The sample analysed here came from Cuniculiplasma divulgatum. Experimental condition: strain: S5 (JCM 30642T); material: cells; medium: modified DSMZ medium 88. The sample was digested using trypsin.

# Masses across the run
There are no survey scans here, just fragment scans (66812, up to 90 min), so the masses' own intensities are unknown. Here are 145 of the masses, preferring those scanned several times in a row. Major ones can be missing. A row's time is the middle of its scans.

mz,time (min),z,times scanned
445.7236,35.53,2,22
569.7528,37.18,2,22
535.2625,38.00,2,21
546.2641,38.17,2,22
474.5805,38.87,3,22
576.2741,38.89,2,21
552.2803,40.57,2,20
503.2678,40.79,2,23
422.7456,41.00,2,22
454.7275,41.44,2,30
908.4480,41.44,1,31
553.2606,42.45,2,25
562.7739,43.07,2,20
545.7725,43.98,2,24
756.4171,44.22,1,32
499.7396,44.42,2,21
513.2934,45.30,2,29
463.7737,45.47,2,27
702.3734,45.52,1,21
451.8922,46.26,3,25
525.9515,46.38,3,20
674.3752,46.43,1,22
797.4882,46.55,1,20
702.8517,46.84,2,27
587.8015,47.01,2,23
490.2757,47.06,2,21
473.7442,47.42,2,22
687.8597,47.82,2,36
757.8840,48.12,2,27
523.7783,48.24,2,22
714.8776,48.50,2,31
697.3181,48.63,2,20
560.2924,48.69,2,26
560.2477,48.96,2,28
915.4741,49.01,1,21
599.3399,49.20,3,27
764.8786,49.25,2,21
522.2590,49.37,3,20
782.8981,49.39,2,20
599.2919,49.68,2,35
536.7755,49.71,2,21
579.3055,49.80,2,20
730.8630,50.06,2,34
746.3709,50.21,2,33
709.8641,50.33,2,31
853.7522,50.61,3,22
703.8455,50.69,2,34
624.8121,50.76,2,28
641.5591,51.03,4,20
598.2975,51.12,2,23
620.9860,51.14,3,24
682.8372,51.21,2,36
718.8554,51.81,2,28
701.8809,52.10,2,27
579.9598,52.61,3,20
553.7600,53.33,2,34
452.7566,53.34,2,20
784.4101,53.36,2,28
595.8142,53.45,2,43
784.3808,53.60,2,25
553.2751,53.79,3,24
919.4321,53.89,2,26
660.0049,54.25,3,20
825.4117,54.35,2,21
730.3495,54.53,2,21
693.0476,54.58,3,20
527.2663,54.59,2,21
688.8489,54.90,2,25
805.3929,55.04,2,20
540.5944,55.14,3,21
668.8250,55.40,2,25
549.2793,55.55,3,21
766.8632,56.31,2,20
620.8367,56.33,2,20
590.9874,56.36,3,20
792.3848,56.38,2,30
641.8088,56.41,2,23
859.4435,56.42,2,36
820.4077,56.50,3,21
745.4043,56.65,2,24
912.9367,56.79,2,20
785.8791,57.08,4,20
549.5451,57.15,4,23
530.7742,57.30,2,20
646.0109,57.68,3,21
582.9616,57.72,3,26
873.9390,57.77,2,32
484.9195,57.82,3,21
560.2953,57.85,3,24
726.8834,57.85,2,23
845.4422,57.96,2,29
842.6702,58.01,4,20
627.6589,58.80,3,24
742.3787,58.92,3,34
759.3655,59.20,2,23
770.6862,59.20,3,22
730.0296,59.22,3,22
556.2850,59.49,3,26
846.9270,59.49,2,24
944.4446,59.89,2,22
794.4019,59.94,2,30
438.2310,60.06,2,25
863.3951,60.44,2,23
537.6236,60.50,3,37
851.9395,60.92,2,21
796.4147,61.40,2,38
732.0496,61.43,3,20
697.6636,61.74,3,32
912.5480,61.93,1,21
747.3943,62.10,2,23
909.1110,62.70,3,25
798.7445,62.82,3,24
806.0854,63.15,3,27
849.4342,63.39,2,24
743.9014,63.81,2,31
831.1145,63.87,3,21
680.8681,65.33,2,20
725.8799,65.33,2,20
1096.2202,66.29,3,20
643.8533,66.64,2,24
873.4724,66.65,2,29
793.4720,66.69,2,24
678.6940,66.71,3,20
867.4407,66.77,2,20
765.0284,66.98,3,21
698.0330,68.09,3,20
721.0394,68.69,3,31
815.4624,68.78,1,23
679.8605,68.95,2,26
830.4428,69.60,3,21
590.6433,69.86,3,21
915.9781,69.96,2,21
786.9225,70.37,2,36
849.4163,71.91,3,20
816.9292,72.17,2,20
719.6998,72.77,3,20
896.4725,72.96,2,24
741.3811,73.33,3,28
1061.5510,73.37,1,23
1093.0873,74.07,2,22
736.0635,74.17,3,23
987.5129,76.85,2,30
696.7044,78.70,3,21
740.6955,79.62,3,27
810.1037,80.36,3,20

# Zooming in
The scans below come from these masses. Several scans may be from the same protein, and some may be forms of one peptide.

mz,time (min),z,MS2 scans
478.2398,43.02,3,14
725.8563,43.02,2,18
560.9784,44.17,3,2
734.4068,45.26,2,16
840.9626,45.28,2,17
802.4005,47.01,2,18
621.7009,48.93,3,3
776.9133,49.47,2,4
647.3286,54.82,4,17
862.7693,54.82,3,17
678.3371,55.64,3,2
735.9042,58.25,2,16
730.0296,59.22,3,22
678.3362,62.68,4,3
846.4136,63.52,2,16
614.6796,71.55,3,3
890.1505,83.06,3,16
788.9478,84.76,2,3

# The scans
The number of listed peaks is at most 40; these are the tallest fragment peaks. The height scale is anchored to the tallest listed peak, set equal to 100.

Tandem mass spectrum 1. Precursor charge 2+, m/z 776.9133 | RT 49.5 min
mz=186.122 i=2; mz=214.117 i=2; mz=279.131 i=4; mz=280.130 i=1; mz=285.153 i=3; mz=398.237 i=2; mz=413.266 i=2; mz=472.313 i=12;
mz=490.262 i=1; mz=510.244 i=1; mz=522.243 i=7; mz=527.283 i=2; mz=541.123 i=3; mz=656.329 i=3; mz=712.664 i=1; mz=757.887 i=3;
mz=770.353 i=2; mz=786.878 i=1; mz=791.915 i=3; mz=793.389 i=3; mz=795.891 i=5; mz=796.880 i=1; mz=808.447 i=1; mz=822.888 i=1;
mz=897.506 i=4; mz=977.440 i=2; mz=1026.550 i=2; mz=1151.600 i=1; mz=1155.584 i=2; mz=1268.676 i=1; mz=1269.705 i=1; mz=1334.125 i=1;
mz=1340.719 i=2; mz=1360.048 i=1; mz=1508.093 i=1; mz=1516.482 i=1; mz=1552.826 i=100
Best candidate: NVALEEPVKPESAVA (probable)
Source protein: HSP20 family molecular chaperone (CPM_1386, A0A1N5VHN8)
Ions assigned: 1552.826 = parent, 897.506 = y9, 285.153 = b3, 656.329 = b6, 214.117 = b2, 186.122 = a2, 527.283 = b5, 1155.584 = y11, 1026.550 = y10, 398.237 = b4, 1268.676 = y12

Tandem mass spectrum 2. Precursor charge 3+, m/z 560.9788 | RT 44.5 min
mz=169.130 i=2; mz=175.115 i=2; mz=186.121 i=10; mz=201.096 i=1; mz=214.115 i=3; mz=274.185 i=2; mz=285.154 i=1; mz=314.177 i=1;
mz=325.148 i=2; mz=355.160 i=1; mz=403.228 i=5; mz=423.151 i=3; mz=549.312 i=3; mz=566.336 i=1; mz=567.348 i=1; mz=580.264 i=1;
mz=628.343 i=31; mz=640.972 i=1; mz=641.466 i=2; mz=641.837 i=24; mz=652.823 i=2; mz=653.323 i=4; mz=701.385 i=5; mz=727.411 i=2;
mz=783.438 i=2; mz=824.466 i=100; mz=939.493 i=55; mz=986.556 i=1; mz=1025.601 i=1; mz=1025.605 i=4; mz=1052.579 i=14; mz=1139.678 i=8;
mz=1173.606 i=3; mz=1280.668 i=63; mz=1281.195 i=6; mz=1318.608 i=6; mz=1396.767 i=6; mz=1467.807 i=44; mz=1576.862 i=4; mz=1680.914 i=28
Relative to scan 1, the neutral mass is about 128.10 Da heavier. Recurring here: that scan's b2 and b3. Shifted by that mass: that scan's y9 to 1025.601 (y10 here), y12 to 1396.767 (y13 here).
Best candidate: NVALEEPVKPESAVAK (probable)
Source protein: HSP20 family molecular chaperone (CPM_1386, A0A1N5VHN8)
Ions assigned: 1467.807 = y14, 1680.914 = parent, 186.121 = a2, 1396.767 = y13, 701.385 = y7, 214.115 = b2, 285.154 = b3, 1025.601 = y10

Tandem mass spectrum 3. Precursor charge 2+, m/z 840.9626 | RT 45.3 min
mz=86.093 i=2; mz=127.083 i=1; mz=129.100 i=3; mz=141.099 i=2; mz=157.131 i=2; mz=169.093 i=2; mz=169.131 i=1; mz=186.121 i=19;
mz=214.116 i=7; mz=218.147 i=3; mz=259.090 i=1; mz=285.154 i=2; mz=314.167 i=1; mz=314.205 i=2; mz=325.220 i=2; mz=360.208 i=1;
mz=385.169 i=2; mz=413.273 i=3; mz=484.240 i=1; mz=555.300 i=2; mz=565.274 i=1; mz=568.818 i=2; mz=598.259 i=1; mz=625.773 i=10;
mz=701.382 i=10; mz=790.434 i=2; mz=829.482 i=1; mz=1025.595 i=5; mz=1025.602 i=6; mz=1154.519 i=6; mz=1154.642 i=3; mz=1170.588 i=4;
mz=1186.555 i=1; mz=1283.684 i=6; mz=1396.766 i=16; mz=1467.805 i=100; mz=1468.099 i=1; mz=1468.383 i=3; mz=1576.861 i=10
The same neutral mass as scan 2, at another charge. The peaks in common include scan 2's b2, b3, y7, y10, y13 and y14.
Best candidate: NVALEEPVKPESAVAK (confident)
Source protein: HSP20 family molecular chaperone (CPM_1386, A0A1N5VHN8)
Ions assigned: 1467.805 = y14, 186.121 = a2, 1396.766 = y13, 701.382 = y7, 214.116 = b2, 1025.602 = y10, 1283.684 = y12, 1154.642 = y11, 218.147 = y2, 285.154 = b3, 385.169 = int. PESA, 568.818 = y11-H2O++, 484.240 = int. PESAV, 829.482 = y8, 259.090 = int. EE

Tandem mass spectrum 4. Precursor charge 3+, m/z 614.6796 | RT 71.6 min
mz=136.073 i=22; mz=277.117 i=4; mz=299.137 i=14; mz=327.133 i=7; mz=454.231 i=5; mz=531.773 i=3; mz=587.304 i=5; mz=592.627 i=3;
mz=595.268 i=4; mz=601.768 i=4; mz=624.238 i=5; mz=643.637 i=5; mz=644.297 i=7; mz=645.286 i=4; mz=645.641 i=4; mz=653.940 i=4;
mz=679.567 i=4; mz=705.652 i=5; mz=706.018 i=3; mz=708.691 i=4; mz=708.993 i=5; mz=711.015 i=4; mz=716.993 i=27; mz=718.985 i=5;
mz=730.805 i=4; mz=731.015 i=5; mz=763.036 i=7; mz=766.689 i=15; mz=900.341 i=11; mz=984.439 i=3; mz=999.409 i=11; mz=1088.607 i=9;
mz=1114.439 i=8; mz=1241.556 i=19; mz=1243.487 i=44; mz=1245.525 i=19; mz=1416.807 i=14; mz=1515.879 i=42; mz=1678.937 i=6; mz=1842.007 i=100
Best candidate: YYVTVKPEQVLDIFK (probable)
Source protein: Uncharacterized protein (CSP5_1262, A0A1N5V800)
Ions assigned: 1842.007 = parent, 1515.879 = y13, 136.073 = immonium Y, 1416.807 = y12, 299.137 = a2, 1088.607 = y9, 327.133 = b2, 1678.937 = y14, 454.231 = int. PEQV

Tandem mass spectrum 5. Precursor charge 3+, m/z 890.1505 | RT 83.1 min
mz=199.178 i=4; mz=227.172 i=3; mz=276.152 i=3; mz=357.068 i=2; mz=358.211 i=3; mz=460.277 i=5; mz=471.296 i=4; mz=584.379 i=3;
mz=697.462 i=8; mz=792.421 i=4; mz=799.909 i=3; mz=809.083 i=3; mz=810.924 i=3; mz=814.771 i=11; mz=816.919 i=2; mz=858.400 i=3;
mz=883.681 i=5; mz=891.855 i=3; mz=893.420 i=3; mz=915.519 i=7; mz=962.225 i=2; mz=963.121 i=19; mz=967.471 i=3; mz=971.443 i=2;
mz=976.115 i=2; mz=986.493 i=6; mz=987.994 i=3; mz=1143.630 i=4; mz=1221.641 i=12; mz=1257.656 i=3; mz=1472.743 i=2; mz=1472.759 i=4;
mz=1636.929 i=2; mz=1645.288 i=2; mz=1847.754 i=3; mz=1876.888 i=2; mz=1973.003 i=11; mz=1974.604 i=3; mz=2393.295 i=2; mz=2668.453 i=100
Best candidate: IIPIFLPESSVSQNDLNDIIALEK (probable)
Source protein: NH(3)-dependent NAD(+) synthetase (CSP5_0710, A0A1N5TX69)
Ions assigned: 2668.453 = parent, 1221.641 = y22++, 697.462 = b6, 915.519 = y8, 986.493 = y18++, 460.277 = y4, 199.178 = a2, 1472.759 = y13, 1143.630 = y10, 471.296 = int. IPIF, 1257.656 = y11, 584.379 = b5, 276.152 = y2, 358.211 = int. PIF, 227.172 = b2, 2393.295 = b22

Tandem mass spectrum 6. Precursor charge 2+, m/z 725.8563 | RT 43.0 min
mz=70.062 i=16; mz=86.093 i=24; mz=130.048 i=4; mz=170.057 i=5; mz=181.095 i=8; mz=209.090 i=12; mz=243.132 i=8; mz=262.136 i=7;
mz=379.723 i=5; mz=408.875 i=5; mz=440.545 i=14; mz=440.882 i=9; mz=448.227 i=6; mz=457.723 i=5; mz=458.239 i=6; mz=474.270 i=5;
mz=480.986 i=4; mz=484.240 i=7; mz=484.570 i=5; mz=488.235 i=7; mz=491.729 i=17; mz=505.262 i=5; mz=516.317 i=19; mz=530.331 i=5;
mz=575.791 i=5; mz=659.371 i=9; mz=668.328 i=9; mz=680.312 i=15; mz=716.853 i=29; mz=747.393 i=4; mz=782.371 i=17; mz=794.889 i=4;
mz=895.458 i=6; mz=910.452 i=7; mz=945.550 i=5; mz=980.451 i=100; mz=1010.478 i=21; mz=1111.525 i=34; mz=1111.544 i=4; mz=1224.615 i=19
Best candidate: EPLTDINYDKDK (confident)
Source protein: HSP20 family molecular chaperone (CPM_1386, A0A1N5VHN8)
Ions assigned: 1111.525 = y9, 716.853 = parent-H2O++, 1010.478 = y8, 1224.615 = y10, 782.371 = y6, 70.062 = immonium P, 209.090 = b2-H2O, 668.328 = y5, 488.235 = y4-NH3, 262.136 = y2, 448.227 = y7++, 895.458 = y7, 505.262 = y4

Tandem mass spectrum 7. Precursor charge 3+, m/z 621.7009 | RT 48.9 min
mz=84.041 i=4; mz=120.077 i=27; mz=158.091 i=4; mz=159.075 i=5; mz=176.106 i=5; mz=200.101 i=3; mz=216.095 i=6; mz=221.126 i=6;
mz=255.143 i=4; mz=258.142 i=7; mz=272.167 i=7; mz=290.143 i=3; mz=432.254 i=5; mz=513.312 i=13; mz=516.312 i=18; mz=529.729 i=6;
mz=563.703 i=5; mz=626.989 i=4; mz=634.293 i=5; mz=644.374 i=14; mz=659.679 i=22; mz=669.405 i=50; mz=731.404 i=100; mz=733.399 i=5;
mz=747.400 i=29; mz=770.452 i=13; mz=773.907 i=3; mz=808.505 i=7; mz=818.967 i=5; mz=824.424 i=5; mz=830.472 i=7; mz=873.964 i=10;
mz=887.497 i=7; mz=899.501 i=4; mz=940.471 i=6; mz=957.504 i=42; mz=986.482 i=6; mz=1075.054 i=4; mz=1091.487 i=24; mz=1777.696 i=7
Best candidate: LIVGC(cam)GVVEKPPRPLTK (possible)
Source protein: Uncharacterized protein (CSP5_1262, A0A1N5V800), if the peptide is right
Ions assigned: 808.505 = y7, 818.967 = y15++

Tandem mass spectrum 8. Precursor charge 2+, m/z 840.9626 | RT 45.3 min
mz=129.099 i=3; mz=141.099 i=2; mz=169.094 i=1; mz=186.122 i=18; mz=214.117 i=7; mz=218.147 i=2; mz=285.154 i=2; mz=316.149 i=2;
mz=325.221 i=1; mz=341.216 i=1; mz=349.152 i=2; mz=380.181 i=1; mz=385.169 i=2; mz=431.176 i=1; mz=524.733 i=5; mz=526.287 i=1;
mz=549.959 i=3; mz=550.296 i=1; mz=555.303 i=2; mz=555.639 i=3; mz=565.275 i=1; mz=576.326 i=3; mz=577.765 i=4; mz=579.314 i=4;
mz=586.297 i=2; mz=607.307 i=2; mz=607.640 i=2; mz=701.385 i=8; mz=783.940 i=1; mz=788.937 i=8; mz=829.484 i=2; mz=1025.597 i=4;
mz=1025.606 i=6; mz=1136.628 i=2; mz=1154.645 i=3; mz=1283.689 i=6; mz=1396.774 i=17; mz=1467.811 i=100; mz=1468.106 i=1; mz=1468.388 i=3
The same precursor as scan 3 and at about the same time. Recurring here: scan 3's y2, y7, y8, y10, y11, y12, y13 and y14.
Best candidate: NVALEEPVKPESAVAK (confident)
Source protein: HSP20 family molecular chaperone (CPM_1386, A0A1N5VHN8)
Ions assigned: 1467.811 = y14, 186.122 = a2, 1396.774 = y13, 701.385 = y7, 214.117 = b2, 1283.689 = y12, 1025.597 = y10, 1154.645 = y11, 829.484 = y8, 285.154 = b3, 218.147 = y2, 1136.628 = y11-H2O, 783.940 = y15++

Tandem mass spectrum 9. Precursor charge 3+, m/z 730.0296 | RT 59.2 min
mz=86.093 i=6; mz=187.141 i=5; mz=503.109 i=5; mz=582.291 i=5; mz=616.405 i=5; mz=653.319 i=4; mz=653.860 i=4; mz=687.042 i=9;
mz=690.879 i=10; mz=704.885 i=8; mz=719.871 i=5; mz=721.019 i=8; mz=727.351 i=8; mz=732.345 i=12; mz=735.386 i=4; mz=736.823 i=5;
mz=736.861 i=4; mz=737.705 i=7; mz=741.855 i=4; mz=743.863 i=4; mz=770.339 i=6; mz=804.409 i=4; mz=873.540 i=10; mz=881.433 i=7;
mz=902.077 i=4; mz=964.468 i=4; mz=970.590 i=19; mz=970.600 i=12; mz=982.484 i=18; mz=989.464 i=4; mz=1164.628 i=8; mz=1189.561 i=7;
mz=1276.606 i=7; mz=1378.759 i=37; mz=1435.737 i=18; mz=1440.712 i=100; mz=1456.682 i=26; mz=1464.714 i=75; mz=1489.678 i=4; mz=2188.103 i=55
Best candidate: none found

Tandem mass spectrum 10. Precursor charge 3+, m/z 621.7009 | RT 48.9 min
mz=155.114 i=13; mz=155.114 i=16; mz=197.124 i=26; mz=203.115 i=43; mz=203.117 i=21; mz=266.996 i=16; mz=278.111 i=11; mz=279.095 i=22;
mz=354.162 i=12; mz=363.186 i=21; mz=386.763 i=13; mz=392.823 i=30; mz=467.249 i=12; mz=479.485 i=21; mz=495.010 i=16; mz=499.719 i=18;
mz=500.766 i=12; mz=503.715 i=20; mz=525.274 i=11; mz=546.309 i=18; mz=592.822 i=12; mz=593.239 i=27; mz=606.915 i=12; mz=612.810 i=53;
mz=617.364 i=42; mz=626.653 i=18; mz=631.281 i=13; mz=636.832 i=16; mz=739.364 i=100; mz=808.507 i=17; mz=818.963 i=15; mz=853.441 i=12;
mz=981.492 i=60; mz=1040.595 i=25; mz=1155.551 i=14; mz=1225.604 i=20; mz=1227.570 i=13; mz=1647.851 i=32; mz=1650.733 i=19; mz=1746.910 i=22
Best candidate: LIVGC(cam)GVVEKPPRPLTK (possible)
Source protein: Uncharacterized protein (CSP5_1262, A0A1N5V800), if the peptide is right
Ions assigned: 546.309 = y15+++, 808.507 = y7, 818.963 = y15++

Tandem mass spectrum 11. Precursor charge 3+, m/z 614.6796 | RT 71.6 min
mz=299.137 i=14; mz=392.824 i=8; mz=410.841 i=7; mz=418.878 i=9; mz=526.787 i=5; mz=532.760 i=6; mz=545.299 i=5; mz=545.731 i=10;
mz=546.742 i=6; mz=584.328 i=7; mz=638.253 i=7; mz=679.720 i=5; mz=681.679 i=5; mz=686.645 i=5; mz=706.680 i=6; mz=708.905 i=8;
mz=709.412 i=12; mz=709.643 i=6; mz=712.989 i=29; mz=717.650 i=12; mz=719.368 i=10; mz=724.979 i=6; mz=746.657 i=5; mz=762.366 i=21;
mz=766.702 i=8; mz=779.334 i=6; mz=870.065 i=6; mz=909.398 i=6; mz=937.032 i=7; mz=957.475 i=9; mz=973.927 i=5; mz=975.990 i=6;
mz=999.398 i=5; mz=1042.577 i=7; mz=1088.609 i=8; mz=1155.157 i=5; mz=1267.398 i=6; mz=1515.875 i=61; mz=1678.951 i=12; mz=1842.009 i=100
Same precursor as scan 4 and at about the same time. The peaks in common include scan 4's y9, y13 and y14.
Best candidate: YYVTVKPEQVLDIFK (probable)
Source protein: Uncharacterized protein (CSP5_1262, A0A1N5V800)
Ions assigned: 1842.009 = parent, 1515.875 = y13, 299.137 = a2, 709.412 = y12++ 13C, 1678.951 = y14, 1088.609 = y9, 708.905 = y12++

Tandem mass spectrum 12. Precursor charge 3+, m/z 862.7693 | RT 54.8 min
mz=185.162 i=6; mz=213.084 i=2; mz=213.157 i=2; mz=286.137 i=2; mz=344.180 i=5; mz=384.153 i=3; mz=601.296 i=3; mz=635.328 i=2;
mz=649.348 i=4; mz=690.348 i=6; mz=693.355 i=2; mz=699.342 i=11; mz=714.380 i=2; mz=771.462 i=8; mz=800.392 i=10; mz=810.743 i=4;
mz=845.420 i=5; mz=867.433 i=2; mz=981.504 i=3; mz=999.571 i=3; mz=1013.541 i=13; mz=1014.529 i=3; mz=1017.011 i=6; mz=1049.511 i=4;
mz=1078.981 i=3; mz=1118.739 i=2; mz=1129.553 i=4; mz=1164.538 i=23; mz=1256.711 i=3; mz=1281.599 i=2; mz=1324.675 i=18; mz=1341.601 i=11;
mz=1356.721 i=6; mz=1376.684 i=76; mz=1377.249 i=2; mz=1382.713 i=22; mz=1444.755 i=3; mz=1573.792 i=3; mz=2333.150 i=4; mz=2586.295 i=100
Best candidate: VGPDGKPSFQEFGNIPNRPSLSDK (possible)
Source protein: HSP20 family molecular chaperone (CPM_1386, A0A1N5VHN8), if the peptide is right
Ions assigned: 2586.295 = parent, 1013.541 = y9, 1017.011 = y18++, 810.743 = y22+++, 2333.150 = y21, 649.348 = y12++, 1444.755 = y13, 867.433 = b9-H2O

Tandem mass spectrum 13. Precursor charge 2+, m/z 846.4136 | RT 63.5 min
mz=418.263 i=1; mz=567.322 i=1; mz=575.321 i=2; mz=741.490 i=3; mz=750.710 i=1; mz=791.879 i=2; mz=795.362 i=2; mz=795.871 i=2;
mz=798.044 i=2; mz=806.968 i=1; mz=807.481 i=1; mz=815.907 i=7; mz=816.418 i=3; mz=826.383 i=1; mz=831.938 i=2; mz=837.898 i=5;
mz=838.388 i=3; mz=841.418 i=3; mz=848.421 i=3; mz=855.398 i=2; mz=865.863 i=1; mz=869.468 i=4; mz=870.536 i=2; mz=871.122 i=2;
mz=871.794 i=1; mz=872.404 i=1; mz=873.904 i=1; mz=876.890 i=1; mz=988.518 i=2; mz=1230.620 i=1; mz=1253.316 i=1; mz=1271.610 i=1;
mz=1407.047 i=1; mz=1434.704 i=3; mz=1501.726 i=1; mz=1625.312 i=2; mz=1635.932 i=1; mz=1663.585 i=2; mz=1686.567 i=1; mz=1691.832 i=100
Best candidate: FGDGGC(cam)DIEPIIGLTK (possible)
Source protein: NH(3)-dependent NAD(+) synthetase (CSP5_0710, A0A1N5TX69), if the peptide is right
Ions assigned: 1691.832 = parent, 837.898 = parent-NH3++, 741.490 = y7, 870.536 = y8, 418.263 = y4

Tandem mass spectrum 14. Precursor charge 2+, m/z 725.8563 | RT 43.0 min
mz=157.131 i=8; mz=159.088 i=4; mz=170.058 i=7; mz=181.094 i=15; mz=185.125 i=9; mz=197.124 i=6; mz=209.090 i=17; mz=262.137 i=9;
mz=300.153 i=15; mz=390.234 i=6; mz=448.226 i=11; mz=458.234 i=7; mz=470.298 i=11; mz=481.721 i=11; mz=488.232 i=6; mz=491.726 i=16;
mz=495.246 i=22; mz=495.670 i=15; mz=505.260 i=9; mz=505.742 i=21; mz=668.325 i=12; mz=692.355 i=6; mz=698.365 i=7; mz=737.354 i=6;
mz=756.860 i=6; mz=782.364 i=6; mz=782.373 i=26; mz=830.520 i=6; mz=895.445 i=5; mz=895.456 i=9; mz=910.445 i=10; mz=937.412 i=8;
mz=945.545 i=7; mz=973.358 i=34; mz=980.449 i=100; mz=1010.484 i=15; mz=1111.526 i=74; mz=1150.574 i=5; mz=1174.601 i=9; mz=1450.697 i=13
The same precursor as scan 6 and at about the same time. Recurring here: that scan's y2, y4, y5, y6, y7, y7++, y8 and y9.
Best candidate: EPLTDINYDKDK (confident)
Source protein: HSP20 family molecular chaperone (CPM_1386, A0A1N5VHN8)
Ions assigned: 1111.526 = y9, 505.742 = y8++, 209.090 = b2-H2O, 1010.484 = y8, 1450.697 = parent, 668.325 = y5, 448.226 = y7++, 505.260 = y4, 262.137 = y2, 895.456 = y7, 390.234 = y3, 488.232 = y4-NH3, 782.364 = y6

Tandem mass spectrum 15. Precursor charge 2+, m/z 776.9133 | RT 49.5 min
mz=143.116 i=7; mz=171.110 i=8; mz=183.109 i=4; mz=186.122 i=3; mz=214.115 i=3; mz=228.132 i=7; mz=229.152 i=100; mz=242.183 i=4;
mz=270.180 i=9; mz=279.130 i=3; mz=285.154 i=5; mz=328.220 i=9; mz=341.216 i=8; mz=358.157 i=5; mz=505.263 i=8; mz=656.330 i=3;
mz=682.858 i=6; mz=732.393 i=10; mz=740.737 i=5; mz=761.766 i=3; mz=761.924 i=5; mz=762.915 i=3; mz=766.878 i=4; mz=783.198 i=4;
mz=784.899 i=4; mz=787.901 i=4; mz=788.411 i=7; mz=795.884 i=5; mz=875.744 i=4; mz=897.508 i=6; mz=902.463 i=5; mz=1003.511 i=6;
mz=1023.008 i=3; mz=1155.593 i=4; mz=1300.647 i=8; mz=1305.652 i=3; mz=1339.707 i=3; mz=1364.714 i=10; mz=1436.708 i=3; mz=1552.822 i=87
The same precursor as scan 1 and at about the same time. Recurring here: scan 1's b2, b3, b6, y9 and y11.
Best candidate: NVALEEPVKPESAVA (likely)
Source protein: HSP20 family molecular chaperone (CPM_1386, A0A1N5VHN8), if the peptide is right
Ions assigned: 1552.822 = parent, 1364.714 = b13, 732.393 = b14++, 505.263 = y10-NH3++, 897.508 = y9, 682.858 = b13++, 285.154 = b3, 1155.593 = y11, 214.115 = b2, 186.122 = a2, 656.330 = b6, 1339.707 = y13

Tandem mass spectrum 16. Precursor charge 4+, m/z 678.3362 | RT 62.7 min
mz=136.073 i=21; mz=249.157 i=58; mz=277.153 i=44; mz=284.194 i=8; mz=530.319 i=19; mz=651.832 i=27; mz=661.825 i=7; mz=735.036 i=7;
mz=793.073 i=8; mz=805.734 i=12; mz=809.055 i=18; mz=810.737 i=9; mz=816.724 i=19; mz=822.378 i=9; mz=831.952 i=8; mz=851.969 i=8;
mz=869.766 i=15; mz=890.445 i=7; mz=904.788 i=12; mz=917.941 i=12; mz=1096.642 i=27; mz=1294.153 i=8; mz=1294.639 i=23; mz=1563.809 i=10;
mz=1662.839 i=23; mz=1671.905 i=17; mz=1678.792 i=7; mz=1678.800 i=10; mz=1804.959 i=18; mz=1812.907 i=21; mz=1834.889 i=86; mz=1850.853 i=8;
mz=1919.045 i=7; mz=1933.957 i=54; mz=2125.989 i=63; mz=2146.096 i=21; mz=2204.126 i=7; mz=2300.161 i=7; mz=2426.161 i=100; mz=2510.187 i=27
Best candidate: no reliable match

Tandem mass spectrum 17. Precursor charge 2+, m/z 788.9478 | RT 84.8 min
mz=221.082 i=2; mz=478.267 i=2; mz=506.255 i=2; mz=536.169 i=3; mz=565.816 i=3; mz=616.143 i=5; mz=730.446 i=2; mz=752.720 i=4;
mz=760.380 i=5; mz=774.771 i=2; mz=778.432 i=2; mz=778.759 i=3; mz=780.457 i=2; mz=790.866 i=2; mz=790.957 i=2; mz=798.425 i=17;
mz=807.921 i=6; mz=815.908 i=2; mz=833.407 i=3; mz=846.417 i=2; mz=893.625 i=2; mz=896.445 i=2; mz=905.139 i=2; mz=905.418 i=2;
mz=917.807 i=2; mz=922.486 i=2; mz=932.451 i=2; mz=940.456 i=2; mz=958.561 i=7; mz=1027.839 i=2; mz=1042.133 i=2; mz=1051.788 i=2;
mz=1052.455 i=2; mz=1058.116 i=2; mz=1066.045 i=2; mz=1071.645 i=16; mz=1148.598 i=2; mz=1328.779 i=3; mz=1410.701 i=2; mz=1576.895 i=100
Best candidate: FTSGILDLTLELVR (probable)
Source protein: HSP20 family molecular chaperone (CPM_1386, A0A1N5VHN8)
Ions assigned: 1576.895 = parent, 1071.645 = y9, 958.561 = y8, 1328.779 = y12, 478.267 = a5, 730.446 = y6, 506.255 = b5

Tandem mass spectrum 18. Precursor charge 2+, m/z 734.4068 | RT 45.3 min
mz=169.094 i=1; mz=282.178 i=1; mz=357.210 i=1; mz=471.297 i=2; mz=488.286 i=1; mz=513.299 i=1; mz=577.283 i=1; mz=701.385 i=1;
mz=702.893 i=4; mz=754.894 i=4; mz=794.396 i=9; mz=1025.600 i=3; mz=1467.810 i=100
Best candidate: ALEEPVKPESAVAK (possible)
Source protein: HSP20 family molecular chaperone (CPM_1386, A0A1N5VHN8), if the peptide is right
Ions assigned: 1467.810 = parent, 1025.600 = y10, 701.385 = y7, 513.299 = y10++

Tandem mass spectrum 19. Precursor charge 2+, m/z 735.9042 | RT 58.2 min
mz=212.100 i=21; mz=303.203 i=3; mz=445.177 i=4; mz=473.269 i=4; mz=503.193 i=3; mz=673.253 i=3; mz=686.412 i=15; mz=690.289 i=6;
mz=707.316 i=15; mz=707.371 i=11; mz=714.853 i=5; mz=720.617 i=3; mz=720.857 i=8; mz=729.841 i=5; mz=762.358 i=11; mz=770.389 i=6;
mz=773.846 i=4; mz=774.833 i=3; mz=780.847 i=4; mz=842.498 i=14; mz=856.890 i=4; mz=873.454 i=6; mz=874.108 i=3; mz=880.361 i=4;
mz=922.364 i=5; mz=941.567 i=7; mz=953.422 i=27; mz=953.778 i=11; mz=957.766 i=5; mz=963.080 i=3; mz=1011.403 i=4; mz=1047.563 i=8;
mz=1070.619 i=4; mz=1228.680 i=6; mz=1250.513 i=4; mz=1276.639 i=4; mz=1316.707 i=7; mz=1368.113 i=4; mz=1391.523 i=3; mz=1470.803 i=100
Best candidate: ELSAEVGVPESIIK (probable)
Source protein: NH(3)-dependent NAD(+) synthetase (CSP5_0710, A0A1N5TX69)
Ions assigned: 1470.803 = parent, 686.412 = y6, 842.498 = y8, 941.567 = y9, 1228.680 = y12, 1070.619 = y10

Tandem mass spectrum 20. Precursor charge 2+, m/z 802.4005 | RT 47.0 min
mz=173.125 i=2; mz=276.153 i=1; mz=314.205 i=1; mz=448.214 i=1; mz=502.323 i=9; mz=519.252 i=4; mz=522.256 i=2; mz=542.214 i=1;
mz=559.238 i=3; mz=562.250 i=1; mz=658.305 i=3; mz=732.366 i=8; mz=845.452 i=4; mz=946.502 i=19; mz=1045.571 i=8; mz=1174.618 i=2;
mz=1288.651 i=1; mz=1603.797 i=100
Best candidate: VSENEVTINVAEGSR (confident)
Source protein: HSP20 family molecular chaperone (CPM_1386, A0A1N5VHN8)
Ions assigned: 1603.797 = parent, 946.502 = y9, 732.366 = y7, 1045.571 = y10, 519.252 = y5, 845.452 = y8, 559.238 = b5, 658.305 = b6, 1174.618 = y11, 542.214 = b5-NH3, 448.214 = y4, 1288.651 = y12

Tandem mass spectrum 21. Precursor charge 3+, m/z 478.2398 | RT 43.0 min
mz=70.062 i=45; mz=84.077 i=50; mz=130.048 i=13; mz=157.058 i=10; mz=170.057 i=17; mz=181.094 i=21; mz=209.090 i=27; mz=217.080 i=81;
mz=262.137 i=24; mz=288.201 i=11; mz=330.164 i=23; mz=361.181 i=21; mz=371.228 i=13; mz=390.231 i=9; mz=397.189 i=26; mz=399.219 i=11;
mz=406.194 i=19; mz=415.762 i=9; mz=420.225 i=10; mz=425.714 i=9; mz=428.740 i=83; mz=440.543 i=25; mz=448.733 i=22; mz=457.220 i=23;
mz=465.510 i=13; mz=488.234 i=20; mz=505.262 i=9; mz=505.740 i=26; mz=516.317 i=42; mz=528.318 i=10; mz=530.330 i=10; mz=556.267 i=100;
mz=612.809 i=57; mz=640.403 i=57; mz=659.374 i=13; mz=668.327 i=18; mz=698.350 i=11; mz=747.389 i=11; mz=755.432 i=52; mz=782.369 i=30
Best candidate: none found

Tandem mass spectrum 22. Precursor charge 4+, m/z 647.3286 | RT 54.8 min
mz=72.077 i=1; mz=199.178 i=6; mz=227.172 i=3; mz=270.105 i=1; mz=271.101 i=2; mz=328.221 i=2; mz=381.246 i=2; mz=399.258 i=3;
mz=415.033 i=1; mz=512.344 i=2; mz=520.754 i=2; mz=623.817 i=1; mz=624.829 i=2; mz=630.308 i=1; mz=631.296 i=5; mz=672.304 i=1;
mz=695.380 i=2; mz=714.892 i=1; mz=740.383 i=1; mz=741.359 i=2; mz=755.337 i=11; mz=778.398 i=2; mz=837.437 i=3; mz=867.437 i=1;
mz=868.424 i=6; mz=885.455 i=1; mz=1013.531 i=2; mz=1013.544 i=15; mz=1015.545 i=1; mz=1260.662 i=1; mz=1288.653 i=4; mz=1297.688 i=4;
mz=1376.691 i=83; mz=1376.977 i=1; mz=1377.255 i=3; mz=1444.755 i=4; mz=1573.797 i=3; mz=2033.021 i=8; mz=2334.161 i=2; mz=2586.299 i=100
Best candidate: VGPDGKPSFQEFGNIPNRPSLSDK (probable)
Source protein: HSP20 family molecular chaperone (CPM_1386, A0A1N5VHN8)
Ions assigned: 2586.299 = parent, 2033.021 = y18, 868.424 = b9-NH3, 1297.688 = y12, 1444.755 = y13, 1573.797 = y14, 1013.531 = y9, 778.398 = y21+++, 867.437 = b9-H2O, 885.455 = b9

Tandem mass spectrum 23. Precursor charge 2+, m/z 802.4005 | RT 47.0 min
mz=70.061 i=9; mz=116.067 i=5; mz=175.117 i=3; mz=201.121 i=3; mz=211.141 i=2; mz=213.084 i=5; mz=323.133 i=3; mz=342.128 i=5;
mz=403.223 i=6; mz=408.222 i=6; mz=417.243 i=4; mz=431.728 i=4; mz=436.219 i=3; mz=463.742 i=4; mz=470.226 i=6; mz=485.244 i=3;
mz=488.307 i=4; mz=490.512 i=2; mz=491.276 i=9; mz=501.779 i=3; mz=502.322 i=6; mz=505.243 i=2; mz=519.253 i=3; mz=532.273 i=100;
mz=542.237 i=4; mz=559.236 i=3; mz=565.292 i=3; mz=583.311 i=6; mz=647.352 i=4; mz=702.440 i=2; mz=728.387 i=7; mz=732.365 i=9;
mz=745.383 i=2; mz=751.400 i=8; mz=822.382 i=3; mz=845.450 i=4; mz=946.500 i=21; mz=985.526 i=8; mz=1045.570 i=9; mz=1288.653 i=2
Same precursor as scan 20 and at about the same time. Recurring here: scan 20's b5, y5, y7, y8, y9, y10 and y12.
Best candidate: VSENEVTINVAEGSR (confident)
Source protein: HSP20 family molecular chaperone (CPM_1386, A0A1N5VHN8)
Ions assigned: 946.500 = y9, 732.365 = y7, 1045.570 = y10, 845.450 = y8, 559.236 = b5, 175.117 = y1, 519.253 = y5, 1288.653 = y12

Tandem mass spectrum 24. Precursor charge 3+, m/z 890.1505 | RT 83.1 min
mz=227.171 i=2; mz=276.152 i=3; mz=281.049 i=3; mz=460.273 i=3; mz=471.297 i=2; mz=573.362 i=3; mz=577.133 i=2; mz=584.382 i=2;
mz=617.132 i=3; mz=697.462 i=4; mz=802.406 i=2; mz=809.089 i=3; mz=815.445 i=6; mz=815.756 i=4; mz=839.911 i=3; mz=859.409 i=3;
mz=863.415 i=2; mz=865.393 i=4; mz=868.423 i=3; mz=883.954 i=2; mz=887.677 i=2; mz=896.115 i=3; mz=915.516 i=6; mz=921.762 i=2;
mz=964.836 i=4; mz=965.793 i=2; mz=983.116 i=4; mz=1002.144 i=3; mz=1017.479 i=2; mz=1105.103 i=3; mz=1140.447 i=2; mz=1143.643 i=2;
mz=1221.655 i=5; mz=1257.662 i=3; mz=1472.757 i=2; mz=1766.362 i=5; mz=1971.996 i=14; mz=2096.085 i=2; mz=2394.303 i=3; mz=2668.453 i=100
Same precursor as scan 5 and at about the same time. The peaks in common include scan 5's b6, y2, y4, y8, y10, y11, y13 and y22++.
Best candidate: IIPIFLPESSVSQNDLNDIIALEK (probable)
Source protein: NH(3)-dependent NAD(+) synthetase (CSP5_0710, A0A1N5TX69)
Ions assigned: 2668.453 = parent, 1971.996 = y18, 915.516 = y8, 1221.655 = y22++, 697.462 = b6, 460.273 = y4, 1257.662 = y11, 573.362 = y5, 276.152 = y2, 2096.085 = b19, 471.297 = int. IPIF, 227.171 = b2, 584.382 = b5, 1143.643 = y10, 1472.757 = y13

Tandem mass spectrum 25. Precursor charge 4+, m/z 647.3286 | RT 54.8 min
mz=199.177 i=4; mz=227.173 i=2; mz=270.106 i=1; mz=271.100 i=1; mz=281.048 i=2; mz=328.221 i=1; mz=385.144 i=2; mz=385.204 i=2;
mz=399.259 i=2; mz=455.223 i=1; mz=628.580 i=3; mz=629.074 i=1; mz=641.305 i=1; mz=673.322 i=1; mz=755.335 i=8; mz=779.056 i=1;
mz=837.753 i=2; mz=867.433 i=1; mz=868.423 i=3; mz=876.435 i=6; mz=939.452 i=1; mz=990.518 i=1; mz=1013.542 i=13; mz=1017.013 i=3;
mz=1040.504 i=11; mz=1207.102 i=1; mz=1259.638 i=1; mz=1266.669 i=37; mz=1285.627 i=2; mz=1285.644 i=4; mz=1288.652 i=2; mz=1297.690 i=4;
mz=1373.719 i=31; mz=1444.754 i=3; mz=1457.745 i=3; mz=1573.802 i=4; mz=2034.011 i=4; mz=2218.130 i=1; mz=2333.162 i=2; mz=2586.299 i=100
Same precursor as scan 22 and at about the same time. The peaks in common include scan 22's y9, y12, y13 and y14.
Best candidate: VGPDGKPSFQEFGNIPNRPSLSDK (probable)
Source protein: HSP20 family molecular chaperone (CPM_1386, A0A1N5VHN8)
Ions assigned: 2586.299 = parent, 1013.542 = y9, 1297.690 = y12, 1573.802 = y14, 868.423 = b9-NH3, 1444.754 = y13, 1017.013 = y18++, 2333.162 = y21, 867.433 = b9-H2O, 1207.102 = y22-NH3++, 2218.130 = y20

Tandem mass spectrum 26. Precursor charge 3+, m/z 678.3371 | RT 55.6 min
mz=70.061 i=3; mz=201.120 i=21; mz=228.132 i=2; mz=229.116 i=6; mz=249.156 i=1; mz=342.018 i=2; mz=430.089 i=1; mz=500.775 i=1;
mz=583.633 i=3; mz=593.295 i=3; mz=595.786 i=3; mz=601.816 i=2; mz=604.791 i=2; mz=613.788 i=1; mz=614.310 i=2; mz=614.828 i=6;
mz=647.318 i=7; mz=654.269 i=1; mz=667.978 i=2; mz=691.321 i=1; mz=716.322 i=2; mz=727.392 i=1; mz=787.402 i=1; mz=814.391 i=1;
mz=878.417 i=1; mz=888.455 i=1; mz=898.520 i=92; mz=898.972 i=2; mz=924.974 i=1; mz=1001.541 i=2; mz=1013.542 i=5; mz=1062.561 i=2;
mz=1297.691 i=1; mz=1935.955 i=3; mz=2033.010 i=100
Best candidate: PSFQEFGNIPNRPSLSDK (likely)
Source protein: HSP20 family molecular chaperone (CPM_1386, A0A1N5VHN8), if the peptide is right
Ions assigned: 2033.010 = parent, 1013.542 = y9, 1935.955 = y17, 924.974 = y16++, 787.402 = y14++, 1297.691 = y12

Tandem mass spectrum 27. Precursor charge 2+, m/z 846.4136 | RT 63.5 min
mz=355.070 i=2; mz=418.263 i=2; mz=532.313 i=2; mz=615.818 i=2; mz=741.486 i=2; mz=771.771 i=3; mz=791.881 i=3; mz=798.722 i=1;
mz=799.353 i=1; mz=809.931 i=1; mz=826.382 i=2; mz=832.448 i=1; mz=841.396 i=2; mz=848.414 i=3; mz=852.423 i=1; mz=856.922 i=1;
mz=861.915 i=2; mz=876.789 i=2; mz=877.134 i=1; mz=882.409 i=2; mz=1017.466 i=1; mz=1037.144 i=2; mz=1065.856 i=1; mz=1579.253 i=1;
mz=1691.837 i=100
Best candidate: FGDGGC(cam)DIEPIIGLTK (possible)
Source protein: NH(3)-dependent NAD(+) synthetase (CSP5_0710, A0A1N5TX69), if the peptide is right
Ions assigned: 1691.837 = parent, 741.486 = y7, 418.263 = y4

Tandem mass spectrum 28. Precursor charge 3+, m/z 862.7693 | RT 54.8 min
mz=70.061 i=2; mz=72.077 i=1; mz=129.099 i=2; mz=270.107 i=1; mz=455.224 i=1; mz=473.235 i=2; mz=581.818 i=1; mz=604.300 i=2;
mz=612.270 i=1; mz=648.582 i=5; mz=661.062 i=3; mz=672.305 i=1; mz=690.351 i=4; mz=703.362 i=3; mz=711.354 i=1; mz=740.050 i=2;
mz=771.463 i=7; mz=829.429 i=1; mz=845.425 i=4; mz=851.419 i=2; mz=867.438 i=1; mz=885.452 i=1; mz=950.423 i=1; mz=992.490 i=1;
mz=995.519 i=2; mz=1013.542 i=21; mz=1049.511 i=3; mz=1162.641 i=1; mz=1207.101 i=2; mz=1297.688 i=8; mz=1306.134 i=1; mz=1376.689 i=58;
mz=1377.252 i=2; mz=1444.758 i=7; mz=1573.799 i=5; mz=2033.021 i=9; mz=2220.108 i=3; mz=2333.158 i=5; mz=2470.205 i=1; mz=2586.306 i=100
The same neutral mass as scan 22, at another charge and at about the same time. Shared peaks include scan 22's b9, y9, y12, y13, y14 and y18.
Best candidate: VGPDGKPSFQEFGNIPNRPSLSDK (probable)
Source protein: HSP20 family molecular chaperone (CPM_1386, A0A1N5VHN8)
Ions assigned: 2586.306 = parent, 1013.542 = y9, 2033.021 = y18, 1297.688 = y12, 1444.758 = y13, 1573.799 = y14, 2333.158 = y21, 2220.108 = b21-H2O, 1207.101 = y22-NH3++, 995.519 = y9-H2O, 867.438 = b9-H2O, 2470.205 = y23-NH3, 885.452 = b9

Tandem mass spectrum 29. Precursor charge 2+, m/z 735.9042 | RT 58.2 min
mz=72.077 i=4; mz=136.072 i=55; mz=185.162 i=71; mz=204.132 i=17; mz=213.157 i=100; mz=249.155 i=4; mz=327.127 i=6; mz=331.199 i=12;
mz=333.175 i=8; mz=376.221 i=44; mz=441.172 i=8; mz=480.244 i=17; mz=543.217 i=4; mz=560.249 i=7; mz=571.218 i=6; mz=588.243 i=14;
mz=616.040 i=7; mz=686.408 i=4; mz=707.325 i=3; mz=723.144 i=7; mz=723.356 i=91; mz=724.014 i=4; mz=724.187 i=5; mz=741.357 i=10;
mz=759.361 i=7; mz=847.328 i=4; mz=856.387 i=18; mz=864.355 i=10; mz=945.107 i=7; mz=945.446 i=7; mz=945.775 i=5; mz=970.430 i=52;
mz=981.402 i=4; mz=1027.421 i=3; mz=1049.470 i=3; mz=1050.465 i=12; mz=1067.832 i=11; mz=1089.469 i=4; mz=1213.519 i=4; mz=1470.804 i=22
Best candidate: ELSAEVGVPESIIK (possible)
Source protein: NH(3)-dependent NAD(+) synthetase (CSP5_0710, A0A1N5TX69), if the peptide is right
Ions assigned: 1470.804 = parent, 686.408 = y6

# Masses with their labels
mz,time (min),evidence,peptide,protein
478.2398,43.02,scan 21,unknown,-
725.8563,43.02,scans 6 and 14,EPLTDINYDKDK,HSP20 family molecular chaperone (A0A1N5VHN8)
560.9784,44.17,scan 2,NVALEEPVKPESAVAK,HSP20 family molecular chaperone (A0A1N5VHN8)
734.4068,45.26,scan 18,ALEEPVKPESAVAK (uncertain),"HSP20 family molecular chaperone (A0A1N5VHN8), if the peptide is right"
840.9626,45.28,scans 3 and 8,NVALEEPVKPESAVAK,HSP20 family molecular chaperone (A0A1N5VHN8)
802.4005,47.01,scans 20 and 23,VSENEVTINVAEGSR,HSP20 family molecular chaperone (A0A1N5VHN8)
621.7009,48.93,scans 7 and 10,LIVGC(cam)GVVEKPPRPLTK (uncertain),"Uncharacterized protein (A0A1N5V800), if the peptide is right"
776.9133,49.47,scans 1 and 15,NVALEEPVKPESAVA,HSP20 family molecular chaperone (A0A1N5VHN8)
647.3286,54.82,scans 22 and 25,VGPDGKPSFQEFGNIPNRPSLSDK,HSP20 family molecular chaperone (A0A1N5VHN8)
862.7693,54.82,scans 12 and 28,VGPDGKPSFQEFGNIPNRPSLSDK,HSP20 family molecular chaperone (A0A1N5VHN8)
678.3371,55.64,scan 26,PSFQEFGNIPNRPSLSDK (uncertain),"HSP20 family molecular chaperone (A0A1N5VHN8), if the peptide is right"
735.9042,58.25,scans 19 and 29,ELSAEVGVPESIIK,NH(3)-dependent NAD(+) synthetase (A0A1N5TX69)
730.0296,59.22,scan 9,unknown,-
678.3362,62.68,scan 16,unknown,-
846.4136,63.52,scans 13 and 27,FGDGGC(cam)DIEPIIGLTK (uncertain),"NH(3)-dependent NAD(+) synthetase (A0A1N5TX69), if the peptide is right"
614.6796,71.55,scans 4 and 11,YYVTVKPEQVLDIFK,Uncharacterized protein (A0A1N5V800)
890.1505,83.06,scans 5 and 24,IIPIFLPESSVSQNDLNDIIALEK,NH(3)-dependent NAD(+) synthetase (A0A1N5TX69)
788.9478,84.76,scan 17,FTSGILDLTLELVR,HSP20 family molecular chaperone (A0A1N5VHN8)

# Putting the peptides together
- Scans 1, 2, 3, 6, 8, 14, 17, 20, 22, 23, 25 and 28: 6 peptides of HSP20 family molecular chaperone (CPM_1386, A0A1N5VHN8). These scans cover residues 61-84, 92-103, 122-136 and 141-170 of its 182 residues. Scans 12, 15, 18 and 26 may belong here too.
- Scans 5, 19 and 24: 2 peptides of NH(3)-dependent NAD(+) synthetase (CSP5_0710, A0A1N5TX69). These scans cover residues 48-71 and 161-174 of its 240 residues. Scans 13, 27 and 29 may belong here too.